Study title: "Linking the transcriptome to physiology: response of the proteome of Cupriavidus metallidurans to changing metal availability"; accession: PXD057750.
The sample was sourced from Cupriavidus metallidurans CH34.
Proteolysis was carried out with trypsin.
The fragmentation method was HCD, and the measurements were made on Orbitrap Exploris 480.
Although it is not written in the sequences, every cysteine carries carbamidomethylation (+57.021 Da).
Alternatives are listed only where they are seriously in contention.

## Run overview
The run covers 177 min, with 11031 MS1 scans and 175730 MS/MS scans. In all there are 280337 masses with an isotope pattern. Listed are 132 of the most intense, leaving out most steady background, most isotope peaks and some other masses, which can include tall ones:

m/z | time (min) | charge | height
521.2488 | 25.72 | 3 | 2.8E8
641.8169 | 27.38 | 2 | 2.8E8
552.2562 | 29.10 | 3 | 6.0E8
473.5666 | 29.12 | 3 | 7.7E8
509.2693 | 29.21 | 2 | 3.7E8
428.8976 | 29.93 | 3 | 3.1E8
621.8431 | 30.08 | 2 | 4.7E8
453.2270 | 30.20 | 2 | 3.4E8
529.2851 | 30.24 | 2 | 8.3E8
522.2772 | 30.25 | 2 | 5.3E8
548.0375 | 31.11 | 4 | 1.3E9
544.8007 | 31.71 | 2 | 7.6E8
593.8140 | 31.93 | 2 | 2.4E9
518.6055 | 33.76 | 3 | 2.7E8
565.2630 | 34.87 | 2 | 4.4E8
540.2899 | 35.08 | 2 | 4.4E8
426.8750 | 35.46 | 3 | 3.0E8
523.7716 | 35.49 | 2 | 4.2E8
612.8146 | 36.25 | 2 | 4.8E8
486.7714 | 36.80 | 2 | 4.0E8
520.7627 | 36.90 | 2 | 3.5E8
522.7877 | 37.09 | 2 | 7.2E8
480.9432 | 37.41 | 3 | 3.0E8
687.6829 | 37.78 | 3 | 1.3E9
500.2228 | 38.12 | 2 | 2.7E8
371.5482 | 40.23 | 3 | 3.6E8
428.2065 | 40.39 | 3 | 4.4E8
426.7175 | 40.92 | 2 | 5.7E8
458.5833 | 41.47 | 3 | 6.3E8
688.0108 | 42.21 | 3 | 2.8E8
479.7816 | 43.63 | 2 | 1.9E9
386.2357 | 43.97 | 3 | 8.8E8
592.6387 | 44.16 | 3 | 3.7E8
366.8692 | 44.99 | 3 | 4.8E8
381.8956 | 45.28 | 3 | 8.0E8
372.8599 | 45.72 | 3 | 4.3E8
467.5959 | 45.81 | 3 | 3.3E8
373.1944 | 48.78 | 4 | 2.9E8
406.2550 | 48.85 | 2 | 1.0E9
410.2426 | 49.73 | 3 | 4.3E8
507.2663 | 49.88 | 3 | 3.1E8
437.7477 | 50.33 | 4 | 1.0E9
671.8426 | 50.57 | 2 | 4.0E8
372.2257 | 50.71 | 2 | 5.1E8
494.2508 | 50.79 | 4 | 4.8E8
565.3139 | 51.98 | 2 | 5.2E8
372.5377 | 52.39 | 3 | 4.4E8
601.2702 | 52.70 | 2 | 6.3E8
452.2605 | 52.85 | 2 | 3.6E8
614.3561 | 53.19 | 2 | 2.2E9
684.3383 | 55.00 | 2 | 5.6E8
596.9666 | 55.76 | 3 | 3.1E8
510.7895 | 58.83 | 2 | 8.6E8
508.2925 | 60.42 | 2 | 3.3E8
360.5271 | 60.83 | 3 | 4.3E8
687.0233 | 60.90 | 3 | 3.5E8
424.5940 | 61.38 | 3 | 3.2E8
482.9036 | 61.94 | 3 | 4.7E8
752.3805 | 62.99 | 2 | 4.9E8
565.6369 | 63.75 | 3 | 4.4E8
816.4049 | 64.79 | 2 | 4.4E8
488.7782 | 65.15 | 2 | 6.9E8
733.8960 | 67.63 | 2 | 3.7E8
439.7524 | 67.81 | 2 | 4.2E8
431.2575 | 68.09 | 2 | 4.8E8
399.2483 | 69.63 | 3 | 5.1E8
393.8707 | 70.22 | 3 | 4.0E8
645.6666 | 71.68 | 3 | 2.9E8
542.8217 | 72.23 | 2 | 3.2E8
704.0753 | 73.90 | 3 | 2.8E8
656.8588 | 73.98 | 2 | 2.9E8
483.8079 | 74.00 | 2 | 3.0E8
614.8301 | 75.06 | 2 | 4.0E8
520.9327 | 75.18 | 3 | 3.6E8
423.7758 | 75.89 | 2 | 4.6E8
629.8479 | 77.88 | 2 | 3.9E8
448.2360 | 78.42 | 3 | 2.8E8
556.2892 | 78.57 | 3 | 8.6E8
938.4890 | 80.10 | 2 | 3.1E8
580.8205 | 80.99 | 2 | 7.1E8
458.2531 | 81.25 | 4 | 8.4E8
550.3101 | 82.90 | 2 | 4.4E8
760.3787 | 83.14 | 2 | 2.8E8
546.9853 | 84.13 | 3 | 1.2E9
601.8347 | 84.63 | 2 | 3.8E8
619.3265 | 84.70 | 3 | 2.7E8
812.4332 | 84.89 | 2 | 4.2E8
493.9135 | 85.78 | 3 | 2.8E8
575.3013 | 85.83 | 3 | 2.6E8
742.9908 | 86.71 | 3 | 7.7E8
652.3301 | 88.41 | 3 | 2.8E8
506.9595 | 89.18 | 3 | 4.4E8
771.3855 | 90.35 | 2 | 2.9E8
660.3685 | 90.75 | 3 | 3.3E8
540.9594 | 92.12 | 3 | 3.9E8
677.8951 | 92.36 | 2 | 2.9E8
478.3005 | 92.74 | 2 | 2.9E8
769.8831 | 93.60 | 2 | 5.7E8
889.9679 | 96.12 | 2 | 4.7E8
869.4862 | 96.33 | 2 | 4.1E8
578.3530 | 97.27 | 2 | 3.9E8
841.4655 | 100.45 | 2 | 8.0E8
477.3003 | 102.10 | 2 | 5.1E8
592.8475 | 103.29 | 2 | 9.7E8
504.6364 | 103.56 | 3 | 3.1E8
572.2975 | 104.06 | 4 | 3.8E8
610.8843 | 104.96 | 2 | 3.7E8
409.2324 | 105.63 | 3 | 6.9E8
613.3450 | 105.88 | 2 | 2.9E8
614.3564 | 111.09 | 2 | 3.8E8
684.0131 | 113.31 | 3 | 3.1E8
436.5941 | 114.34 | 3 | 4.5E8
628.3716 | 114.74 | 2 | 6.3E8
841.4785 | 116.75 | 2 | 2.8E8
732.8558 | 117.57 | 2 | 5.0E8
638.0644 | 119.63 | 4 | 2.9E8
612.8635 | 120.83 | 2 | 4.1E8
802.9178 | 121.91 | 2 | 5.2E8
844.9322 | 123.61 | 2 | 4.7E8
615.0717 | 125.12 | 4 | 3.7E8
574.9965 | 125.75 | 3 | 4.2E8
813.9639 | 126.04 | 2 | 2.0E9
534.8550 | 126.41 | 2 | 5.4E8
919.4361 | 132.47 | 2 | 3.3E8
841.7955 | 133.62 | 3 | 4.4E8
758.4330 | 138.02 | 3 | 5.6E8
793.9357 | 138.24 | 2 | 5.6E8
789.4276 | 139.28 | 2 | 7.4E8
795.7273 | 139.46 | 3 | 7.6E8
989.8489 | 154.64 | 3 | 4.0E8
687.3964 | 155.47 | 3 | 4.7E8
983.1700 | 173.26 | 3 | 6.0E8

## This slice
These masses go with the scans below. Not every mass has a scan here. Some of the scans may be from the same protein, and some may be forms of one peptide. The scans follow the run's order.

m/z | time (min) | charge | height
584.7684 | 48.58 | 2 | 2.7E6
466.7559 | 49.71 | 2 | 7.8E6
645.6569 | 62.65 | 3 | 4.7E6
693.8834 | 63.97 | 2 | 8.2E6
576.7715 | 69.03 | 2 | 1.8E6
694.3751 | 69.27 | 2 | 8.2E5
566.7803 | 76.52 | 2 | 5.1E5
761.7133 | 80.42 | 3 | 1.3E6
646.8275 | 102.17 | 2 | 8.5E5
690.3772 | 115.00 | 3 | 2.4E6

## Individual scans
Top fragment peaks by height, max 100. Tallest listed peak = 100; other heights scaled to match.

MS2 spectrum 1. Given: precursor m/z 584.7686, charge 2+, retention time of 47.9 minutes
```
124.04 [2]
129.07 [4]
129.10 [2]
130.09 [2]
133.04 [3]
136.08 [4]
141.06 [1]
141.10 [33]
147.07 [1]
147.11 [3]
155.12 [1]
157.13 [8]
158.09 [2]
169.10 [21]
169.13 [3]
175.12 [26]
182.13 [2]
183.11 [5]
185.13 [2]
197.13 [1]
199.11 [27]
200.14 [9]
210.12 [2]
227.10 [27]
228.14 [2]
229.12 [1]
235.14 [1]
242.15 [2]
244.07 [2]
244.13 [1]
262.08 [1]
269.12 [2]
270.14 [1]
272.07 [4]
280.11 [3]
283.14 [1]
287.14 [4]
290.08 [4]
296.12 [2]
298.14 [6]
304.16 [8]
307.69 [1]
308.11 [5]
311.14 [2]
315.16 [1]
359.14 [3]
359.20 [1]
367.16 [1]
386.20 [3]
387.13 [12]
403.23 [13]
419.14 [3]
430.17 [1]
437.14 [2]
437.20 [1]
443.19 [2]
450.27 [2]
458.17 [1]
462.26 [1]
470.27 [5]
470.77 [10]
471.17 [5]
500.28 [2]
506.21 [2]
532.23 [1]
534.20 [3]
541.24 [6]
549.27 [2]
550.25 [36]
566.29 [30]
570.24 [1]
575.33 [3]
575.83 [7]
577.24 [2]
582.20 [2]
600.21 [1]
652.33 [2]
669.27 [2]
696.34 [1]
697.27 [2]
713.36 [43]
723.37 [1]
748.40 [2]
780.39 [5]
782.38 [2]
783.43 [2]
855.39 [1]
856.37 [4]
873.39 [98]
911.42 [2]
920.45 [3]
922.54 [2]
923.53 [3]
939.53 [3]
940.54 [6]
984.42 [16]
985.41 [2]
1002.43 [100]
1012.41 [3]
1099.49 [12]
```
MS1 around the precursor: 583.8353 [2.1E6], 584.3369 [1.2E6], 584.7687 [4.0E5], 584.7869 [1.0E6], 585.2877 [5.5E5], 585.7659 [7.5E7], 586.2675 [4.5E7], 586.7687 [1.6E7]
Fragment assignments: 175.12 -> y1+ | 403.23 -> y3+ | 500.28 -> y4+ | 748.40 -> y6+ | 158.09 -> y1-NH3+ | 386.20 -> y3-NH3+
Candidate peptides:
* GESM(ox)FTPLDR (prob. 0.90)
Source protein: Argininosuccinate synthase (argG, Q1LAP1)
Further peaks fit a co-eluting peptide: APECFYVER [z=2] - 169.10 -> b2+ | 298.14 -> b3+ | 304.16 -> y2+ | 566.29 -> y4+ | 713.36 -> y5+ | 873.39 -> y6+ | 1002.43 -> y7+ | 1099.49 -> y8+

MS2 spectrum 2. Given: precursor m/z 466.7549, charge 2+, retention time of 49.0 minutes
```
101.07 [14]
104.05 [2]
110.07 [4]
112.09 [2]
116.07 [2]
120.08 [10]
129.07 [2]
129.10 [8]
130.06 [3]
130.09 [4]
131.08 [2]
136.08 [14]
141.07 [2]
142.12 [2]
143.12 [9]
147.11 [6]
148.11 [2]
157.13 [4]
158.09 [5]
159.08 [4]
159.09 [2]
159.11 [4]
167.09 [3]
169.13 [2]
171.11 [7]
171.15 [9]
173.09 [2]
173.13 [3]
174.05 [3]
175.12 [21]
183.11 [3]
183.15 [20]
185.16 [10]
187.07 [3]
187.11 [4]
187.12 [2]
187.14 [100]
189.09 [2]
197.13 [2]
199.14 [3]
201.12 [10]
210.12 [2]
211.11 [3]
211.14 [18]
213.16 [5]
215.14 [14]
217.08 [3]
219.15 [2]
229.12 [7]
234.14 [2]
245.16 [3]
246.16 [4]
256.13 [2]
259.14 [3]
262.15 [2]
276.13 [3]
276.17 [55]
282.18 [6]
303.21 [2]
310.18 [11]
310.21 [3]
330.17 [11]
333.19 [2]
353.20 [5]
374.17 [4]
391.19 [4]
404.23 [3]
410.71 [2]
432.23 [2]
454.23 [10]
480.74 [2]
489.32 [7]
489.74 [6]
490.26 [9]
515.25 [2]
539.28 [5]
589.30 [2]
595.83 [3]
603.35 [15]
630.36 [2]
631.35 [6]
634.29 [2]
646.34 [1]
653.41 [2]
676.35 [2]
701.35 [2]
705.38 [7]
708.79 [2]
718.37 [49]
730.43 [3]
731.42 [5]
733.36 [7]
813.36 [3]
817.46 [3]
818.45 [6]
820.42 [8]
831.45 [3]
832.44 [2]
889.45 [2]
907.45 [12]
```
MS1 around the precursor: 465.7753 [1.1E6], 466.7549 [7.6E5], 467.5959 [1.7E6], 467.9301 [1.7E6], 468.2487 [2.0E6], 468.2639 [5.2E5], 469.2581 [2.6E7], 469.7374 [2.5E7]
Fragment assignments: 175.12 -> y1+ | 276.17 -> y2+ | 391.19 -> y3+ | 490.26 -> y4+ | 603.35 -> y5+ | 718.37 -> y6+ | 831.45 -> y7+ | 215.14 -> b2+ | 330.17 -> b3+ | 158.09 -> y1-NH3+ | 259.14 -> y2-NH3+ | 374.17 -> y3-NH3+ | 701.35 -> y6-NH3+ | 197.13 -> b2-H2O+ | 187.14 -> a2+ | 185.16 -> internal IV-CO | 189.09 -> internal DT-CO | 201.12 -> internal LD-CO | 213.16 -> internal IV | 217.08 -> internal DT | 229.12 -> internal LD | 112.09 -> imm(R-NH3)
Candidate peptides:
* TLDIVDTR (prob. 0.99)
Source protein: Argininosuccinate synthase (argG, Q1LAP1)

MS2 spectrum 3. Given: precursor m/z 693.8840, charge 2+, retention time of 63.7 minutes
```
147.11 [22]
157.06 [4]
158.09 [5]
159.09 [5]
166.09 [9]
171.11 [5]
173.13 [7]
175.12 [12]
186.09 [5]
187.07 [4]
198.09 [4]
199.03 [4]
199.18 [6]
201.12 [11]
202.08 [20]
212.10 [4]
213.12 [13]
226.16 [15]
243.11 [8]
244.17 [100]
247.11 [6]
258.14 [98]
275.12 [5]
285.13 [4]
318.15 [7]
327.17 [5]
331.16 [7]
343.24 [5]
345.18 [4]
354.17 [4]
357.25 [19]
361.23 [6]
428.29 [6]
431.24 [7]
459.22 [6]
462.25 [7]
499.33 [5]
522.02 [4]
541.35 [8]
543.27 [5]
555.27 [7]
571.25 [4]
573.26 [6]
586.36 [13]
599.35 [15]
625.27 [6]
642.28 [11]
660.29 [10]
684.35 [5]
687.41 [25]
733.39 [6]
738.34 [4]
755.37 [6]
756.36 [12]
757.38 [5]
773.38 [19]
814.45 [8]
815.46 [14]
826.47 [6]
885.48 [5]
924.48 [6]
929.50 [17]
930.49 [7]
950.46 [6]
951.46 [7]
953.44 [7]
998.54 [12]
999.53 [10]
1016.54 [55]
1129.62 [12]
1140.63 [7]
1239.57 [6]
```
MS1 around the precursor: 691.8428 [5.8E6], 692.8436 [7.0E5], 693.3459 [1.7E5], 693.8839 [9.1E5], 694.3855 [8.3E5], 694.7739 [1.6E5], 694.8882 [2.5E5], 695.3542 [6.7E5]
Fragment assignments: 147.11 -> y1+ | 244.17 -> y2+ | 357.25 -> y3+ | 428.29 -> y4+ | 499.33 -> y5+ | 586.36 -> y6+ | 687.41 -> y7+ | 815.46 -> y8+ | 929.50 -> y9+ | 1016.54 -> y10+ | 1129.62 -> y11+ | 258.14 -> b3+ | 226.16 -> y2-H2O+ | 171.11 -> internal GL | 173.13 -> internal LS-CO | 201.12 -> internal LS | 202.08 -> internal SN | 243.11 -> internal NQ | 331.16 -> internal TSAA
Candidate peptides:
* SGLLSNQTSAALPK (prob. 0.99)
Source protein: Argininosuccinate synthase (argG, Q1LAP1)
Further peaks fit a co-eluting peptide: VM(ox)AALAGTDVPVAR [z=2] - 175.12 -> y1+ | 247.11 -> b2+ | 318.15 -> b3+ | 541.35 -> y5+ | 814.45 -> y8+ | 885.48 -> y9+ | 1140.63 -> y12+

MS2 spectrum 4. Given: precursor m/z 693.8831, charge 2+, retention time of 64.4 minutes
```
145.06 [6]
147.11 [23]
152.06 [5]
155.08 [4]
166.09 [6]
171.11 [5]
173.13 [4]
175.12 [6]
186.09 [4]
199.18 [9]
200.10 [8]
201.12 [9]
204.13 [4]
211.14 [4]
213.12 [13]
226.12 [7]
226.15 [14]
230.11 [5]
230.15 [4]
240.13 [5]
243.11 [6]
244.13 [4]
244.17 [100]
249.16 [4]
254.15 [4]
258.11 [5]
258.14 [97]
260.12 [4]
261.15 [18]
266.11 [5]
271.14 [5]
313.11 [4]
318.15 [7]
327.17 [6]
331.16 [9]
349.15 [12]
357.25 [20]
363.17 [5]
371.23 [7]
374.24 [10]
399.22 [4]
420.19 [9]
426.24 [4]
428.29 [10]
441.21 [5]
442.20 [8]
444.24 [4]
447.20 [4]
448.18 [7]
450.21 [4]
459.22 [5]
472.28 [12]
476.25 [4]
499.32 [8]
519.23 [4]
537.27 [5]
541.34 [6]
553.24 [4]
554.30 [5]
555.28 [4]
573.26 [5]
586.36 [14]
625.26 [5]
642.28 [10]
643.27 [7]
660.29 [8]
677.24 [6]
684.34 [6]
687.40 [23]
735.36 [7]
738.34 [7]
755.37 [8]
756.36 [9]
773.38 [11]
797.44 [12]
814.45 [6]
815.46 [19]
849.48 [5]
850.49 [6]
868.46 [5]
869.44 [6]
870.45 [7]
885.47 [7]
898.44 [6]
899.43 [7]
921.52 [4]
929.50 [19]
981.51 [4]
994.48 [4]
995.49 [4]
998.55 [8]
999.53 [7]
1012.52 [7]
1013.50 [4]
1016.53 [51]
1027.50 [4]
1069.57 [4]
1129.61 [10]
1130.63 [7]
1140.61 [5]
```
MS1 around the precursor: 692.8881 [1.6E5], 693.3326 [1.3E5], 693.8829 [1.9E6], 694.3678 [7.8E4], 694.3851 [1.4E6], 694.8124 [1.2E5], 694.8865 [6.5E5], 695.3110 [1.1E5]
The same precursor as scan 3. The peaks in common include scan 3's y4+, y5+, y6+, y7+, y8+, y9+, y10+ and y11+.
Fragment assignments: 147.11 -> y1+ | 244.17 -> y2+ | 357.25 -> y3+ | 428.29 -> y4+ | 499.32 -> y5+ | 586.36 -> y6+ | 687.40 -> y7+ | 815.46 -> y8+ | 929.50 -> y9+ | 1016.53 -> y10+ | 1129.61 -> y11+ | 145.06 -> b2+ | 258.14 -> b3+ | 371.23 -> b4+ | 226.15 -> y2-H2O+ | 399.22 -> y8-H2O++ | 240.13 -> b3-H2O+ | 554.30 -> b6-H2O+ | 555.28 -> b6-NH3+ | 1013.50 -> b11-NH3+ | 230.15 -> a3+ | 171.11 -> internal GL | 173.13 -> internal LS-CO | 201.12 -> internal LS | 211.14 -> internal LP | 230.11 -> internal QT | 243.11 -> internal NQ | 331.16 -> internal TSAA
Candidate peptides:
* SGLLSNQTSAALPK (prob. 0.99)
Source protein: Argininosuccinate synthase (argG, Q1LAP1)

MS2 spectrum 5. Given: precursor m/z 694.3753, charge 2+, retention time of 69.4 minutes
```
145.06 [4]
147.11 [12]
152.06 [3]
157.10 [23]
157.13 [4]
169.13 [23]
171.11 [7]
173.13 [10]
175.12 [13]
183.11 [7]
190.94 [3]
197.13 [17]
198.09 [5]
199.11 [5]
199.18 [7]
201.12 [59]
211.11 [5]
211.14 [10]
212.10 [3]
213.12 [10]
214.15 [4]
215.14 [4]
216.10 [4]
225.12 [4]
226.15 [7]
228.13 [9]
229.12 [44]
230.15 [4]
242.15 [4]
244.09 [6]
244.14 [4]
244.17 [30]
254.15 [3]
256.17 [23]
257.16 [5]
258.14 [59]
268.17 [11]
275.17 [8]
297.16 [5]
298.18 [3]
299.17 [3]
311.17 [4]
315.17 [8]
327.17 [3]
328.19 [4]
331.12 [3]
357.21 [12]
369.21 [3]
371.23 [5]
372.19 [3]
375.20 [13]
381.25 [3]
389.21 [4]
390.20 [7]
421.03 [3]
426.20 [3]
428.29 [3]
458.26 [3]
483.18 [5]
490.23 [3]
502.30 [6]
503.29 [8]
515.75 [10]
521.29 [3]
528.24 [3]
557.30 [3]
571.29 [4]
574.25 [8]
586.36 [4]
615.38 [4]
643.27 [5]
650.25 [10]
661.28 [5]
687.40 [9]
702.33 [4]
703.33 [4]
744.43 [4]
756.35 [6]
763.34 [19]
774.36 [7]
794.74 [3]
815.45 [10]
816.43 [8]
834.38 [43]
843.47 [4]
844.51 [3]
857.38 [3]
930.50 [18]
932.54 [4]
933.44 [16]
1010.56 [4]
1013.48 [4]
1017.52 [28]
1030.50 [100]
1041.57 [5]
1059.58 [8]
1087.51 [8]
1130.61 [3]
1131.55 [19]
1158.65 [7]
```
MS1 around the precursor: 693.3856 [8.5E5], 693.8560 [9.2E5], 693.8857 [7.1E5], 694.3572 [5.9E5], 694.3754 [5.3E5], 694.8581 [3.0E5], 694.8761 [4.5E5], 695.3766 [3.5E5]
Against scan 3, the neutral mass is about 0.98 Da heavier. Shared peaks include that scan's b3+, y1+, y2+, y4+, y6+, y7+ and y8+. Moved by the same mass: that scan's y9+ to 930.50, y10+ to 1017.52, y11+ to 1130.61.
Fragment assignments: 147.11 -> y1+ | 244.17 -> y2+ | 428.29 -> y4+ | 586.36 -> y6+ | 687.40 -> y7+ | 815.45 -> y8+ | 930.50 -> y9+ | 1017.52 -> y10+ | 1130.61 -> y11+ | 145.06 -> b2+ | 258.14 -> b3+ | 371.23 -> b4+ | 458.26 -> b5+ | 226.15 -> y2-H2O+ | 557.30 -> y11-NH3++ | 1013.48 -> b11-H2O+ | 230.15 -> a3+ | 256.17 -> internal AAL | 331.12 -> internal SN(deam)Q
Candidate peptides:
* SGLLSN(deam)QTSAALPK (prob. 0.80)
* SGLLSNQ(deam)TSAALPK (prob. 0.15)
Too few site-determining ions to place the modification firmly.
Source protein: Argininosuccinate synthase (argG, Q1LAP1)

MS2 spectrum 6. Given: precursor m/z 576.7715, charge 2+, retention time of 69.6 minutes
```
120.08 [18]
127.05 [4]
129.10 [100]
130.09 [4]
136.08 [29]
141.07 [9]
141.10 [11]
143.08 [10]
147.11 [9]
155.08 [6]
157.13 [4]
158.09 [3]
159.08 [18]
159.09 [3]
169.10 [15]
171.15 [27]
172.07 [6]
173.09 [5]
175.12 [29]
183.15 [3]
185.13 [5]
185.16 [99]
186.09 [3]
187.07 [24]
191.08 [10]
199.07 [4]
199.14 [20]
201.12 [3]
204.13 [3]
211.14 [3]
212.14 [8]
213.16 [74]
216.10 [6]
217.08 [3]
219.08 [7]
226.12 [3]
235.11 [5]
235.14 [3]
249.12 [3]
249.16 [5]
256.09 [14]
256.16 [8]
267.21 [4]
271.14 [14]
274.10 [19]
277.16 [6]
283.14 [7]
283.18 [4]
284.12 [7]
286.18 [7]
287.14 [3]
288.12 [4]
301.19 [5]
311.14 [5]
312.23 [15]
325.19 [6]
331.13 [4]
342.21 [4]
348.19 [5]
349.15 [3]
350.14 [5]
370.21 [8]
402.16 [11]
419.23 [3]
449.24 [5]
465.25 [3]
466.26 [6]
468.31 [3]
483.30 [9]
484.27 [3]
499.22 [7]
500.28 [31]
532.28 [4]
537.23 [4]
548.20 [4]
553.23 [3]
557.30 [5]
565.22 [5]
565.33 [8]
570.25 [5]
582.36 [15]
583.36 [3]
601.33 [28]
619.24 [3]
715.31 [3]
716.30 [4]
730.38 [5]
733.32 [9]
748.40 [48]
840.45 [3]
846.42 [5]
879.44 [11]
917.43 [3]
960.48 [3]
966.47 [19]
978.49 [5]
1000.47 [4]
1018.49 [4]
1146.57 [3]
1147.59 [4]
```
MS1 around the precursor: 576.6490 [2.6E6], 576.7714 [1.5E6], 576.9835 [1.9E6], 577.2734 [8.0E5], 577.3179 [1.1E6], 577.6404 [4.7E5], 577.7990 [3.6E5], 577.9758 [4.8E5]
Relative to scan 1, this peptide measures about 15.99 Da lighter. The peaks in common include scan 1's y1+, y4+ and y6+.
Fragment assignments: 175.12 -> y1+ | 500.28 -> y4+ | 601.33 -> y5+ | 748.40 -> y6+ | 879.44 -> y7+ | 966.47 -> y8+ | 187.07 -> b2+ | 274.10 -> b3+ | 158.09 -> y1-NH3+ | 730.38 -> y6-H2O+ | 256.09 -> b3-H2O+ | 159.08 -> a2+ | 120.08 -> imm(F)
Candidate peptides:
* GESMFTPLDR (prob. 0.99)
Source protein: Argininosuccinate synthase (argG, Q1LAP1)

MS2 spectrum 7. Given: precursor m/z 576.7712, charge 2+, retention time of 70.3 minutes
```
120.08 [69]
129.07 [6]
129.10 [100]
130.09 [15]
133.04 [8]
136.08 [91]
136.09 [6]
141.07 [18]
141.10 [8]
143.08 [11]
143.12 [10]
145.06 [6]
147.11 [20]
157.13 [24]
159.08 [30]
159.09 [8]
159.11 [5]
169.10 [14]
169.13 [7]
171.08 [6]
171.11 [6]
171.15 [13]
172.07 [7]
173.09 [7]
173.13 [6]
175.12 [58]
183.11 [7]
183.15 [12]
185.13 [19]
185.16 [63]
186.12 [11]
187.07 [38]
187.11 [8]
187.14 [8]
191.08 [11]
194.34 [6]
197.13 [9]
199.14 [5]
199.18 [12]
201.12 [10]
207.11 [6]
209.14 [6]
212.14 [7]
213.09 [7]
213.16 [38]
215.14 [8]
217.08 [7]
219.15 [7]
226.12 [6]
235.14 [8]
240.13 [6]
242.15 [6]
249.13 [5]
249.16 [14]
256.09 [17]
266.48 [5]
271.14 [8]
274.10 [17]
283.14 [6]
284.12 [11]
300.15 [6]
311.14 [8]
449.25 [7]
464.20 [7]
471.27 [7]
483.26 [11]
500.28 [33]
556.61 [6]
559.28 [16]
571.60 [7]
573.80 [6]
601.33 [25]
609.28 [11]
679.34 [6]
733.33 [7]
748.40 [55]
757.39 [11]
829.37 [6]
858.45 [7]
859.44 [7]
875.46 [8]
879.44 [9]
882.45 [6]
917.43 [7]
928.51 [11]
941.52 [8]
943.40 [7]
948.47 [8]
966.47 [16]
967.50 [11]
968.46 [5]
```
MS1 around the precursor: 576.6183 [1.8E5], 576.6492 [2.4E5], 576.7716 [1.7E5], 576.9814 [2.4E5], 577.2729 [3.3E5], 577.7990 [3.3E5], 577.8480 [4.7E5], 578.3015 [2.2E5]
The same precursor as scan 6. Shared peaks include scan 6's b2+, b3+, y1+, y4+, y5+, y6+, y7+ and y8+.
Fragment assignments: 175.12 -> y1+ | 500.28 -> y4+ | 601.33 -> y5+ | 748.40 -> y6+ | 879.44 -> y7+ | 966.47 -> y8+ | 187.07 -> b2+ | 274.10 -> b3+ | 483.26 -> y4-NH3+ | 948.47 -> y8-H2O+ | 256.09 -> b3-H2O+ | 159.08 -> a2+ | 120.08 -> imm(F)
Candidate peptides:
* GESMFTPLDR (prob. 0.99)
Source protein: Argininosuccinate synthase (argG, Q1LAP1)

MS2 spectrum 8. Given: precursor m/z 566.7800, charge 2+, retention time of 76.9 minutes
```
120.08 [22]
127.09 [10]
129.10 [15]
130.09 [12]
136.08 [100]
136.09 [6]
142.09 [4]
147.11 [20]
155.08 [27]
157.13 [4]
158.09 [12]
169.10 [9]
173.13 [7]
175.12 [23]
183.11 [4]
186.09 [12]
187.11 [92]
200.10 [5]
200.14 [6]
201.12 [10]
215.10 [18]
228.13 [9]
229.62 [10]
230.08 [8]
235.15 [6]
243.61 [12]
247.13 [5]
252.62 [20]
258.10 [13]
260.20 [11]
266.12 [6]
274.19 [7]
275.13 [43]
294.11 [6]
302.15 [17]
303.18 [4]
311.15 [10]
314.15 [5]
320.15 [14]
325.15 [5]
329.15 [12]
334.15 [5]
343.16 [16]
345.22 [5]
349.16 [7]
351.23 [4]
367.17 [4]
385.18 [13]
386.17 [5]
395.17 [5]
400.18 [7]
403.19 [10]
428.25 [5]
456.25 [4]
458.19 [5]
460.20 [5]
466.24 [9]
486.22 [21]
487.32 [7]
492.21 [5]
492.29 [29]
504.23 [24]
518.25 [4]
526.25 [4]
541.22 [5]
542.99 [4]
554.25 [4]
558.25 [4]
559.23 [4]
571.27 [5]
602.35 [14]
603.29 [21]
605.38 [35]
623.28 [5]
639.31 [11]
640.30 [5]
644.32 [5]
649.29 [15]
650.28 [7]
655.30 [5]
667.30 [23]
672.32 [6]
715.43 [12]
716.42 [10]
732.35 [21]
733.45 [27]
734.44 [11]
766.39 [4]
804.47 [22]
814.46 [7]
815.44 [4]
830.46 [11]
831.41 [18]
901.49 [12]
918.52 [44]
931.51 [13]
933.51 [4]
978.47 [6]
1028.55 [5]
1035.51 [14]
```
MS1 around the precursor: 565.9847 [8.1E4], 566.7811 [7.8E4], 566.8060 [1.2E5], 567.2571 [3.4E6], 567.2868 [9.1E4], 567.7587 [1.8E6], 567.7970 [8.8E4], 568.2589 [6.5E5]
Fragment assignments: -
Candidate peptides: unassigned
Some peaks fit a peptide that may have been co-isolated: DVNAQIFAVR [z=2] - 175.12 -> y1+ | 215.10 -> b2+ | 274.19 -> y2+ | 329.15 -> b3+ | 345.22 -> y3+ | 492.29 -> y4+ | 605.38 -> y5+ | 804.47 -> y7+ | 918.52 -> y8+

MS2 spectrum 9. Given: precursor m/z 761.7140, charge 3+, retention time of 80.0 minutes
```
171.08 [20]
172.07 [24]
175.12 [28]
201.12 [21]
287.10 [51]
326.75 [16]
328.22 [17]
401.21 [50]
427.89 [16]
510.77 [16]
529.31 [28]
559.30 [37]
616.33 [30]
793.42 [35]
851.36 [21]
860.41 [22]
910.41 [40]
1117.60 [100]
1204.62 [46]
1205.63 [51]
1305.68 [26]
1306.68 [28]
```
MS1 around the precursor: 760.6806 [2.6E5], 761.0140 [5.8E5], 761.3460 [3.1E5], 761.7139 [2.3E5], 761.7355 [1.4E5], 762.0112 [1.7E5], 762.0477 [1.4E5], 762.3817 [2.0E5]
Fragment assignments: 175.12 -> y1+ | 401.21 -> y3+ | 529.31 -> y4+ | 793.42 -> y6+ | 510.77 -> y8++ | 1117.60 -> y9+ | 559.30 -> y9++ | 1204.62 -> y10+ | 1305.68 -> y11+ | 172.07 -> b2+ | 287.10 -> b3+ | 201.12 -> internal SI | 1306.68 -> y11+ 13C
Candidate peptides:
* GNDYSILNTTSPNLTYKPER (prob. 0.99)
Source protein: Argininosuccinate synthase (argG, Q1LAP1)

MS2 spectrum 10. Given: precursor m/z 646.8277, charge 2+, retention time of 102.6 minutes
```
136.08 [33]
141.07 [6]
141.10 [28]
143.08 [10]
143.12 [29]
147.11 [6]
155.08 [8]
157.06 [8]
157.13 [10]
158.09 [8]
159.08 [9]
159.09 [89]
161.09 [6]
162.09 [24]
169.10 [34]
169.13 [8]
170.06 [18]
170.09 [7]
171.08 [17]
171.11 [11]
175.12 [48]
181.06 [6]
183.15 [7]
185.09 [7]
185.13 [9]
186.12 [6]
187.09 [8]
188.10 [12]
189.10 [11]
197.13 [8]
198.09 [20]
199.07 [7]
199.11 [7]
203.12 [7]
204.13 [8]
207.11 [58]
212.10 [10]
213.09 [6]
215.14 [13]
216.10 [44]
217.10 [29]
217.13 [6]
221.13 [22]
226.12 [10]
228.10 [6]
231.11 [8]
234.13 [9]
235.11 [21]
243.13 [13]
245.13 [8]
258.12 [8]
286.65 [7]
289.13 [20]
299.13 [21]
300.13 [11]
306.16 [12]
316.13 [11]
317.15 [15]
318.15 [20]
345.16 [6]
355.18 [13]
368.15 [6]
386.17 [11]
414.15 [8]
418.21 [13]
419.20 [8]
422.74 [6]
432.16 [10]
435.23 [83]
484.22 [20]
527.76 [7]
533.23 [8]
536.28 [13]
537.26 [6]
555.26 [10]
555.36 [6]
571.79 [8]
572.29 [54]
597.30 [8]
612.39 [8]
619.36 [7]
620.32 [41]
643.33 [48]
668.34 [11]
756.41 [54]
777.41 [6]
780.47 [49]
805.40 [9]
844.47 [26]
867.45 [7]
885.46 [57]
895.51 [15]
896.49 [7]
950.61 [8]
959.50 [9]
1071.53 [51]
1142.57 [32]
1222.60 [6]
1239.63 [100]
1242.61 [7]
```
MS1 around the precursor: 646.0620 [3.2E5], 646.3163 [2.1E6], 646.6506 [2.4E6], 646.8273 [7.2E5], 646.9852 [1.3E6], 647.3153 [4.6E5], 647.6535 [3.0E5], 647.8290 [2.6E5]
Fragment assignments: 175.12 -> y1+ | 435.23 -> y3+ | 619.36 -> y5+ | 844.47 -> y7+ | 422.74 -> y7++ | 959.50 -> y8+ | 158.09 -> y1-NH3+ | 418.21 -> y3-NH3+ | 555.36 -> y5-CH4SO+ | 780.47 -> y7-CH4SO+ | 306.16 -> a2+ | 159.09 -> imm(W)
Candidate peptides:
* WFDPQAIM(ox)LR (prob. 0.55)
* anything else (prob. 0.45)
Source protein: Argininosuccinate synthase (argG, Q1LAP1), if the peptide is right

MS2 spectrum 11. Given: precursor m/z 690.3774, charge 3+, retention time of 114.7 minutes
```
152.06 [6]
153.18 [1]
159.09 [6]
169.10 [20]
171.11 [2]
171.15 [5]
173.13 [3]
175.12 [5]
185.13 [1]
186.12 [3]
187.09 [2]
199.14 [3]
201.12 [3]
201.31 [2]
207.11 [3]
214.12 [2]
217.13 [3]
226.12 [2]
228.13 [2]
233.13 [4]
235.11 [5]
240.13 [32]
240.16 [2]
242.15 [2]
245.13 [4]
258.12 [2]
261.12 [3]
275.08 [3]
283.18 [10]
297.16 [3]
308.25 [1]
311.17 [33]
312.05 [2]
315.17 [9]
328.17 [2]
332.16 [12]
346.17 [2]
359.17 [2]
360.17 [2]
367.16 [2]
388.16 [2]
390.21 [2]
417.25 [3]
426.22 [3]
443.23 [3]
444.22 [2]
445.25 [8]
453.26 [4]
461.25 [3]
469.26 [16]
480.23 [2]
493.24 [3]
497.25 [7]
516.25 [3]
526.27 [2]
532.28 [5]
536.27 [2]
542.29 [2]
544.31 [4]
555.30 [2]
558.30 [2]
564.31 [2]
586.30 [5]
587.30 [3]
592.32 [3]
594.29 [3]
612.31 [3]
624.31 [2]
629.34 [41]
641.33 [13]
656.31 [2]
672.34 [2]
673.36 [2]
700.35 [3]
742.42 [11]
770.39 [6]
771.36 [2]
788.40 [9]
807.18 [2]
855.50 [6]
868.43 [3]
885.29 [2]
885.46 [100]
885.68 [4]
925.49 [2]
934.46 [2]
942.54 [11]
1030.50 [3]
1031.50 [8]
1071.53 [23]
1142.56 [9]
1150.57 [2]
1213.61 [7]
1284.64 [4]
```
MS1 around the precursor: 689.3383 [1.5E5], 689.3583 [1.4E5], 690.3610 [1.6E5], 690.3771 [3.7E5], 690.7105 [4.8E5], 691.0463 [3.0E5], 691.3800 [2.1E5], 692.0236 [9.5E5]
Fragment assignments: -
Candidate peptides: unknown

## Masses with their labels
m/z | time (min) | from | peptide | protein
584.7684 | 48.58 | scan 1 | GESM(ox)FTPLDR | argG
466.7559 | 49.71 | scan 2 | TLDIVDTR | argG
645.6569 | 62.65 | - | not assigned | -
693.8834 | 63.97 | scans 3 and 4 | SGLLSNQTSAALPK | argG
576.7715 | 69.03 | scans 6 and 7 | GESMFTPLDR | argG
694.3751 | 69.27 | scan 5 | SGLLSN(deam)QTSAALPK (site uncertain) | argG
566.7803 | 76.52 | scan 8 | not assigned | -
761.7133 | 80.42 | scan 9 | GNDYSILNTTSPNLTYKPER | argG
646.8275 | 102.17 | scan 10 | WFDPQAIM(ox)LR (uncertain) | argG, if the peptide is right
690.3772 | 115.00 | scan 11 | not assigned | -

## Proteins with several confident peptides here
- Scans 1, 2, 3, 4, 5, 6, 7 and 9: 4 peptides of Argininosuccinate synthase (argG, Q1LAP1). These scans cover residues 367-386, 392-401, 409-416 and 425-438 of its 441 residues. Scan 10 may belong here too.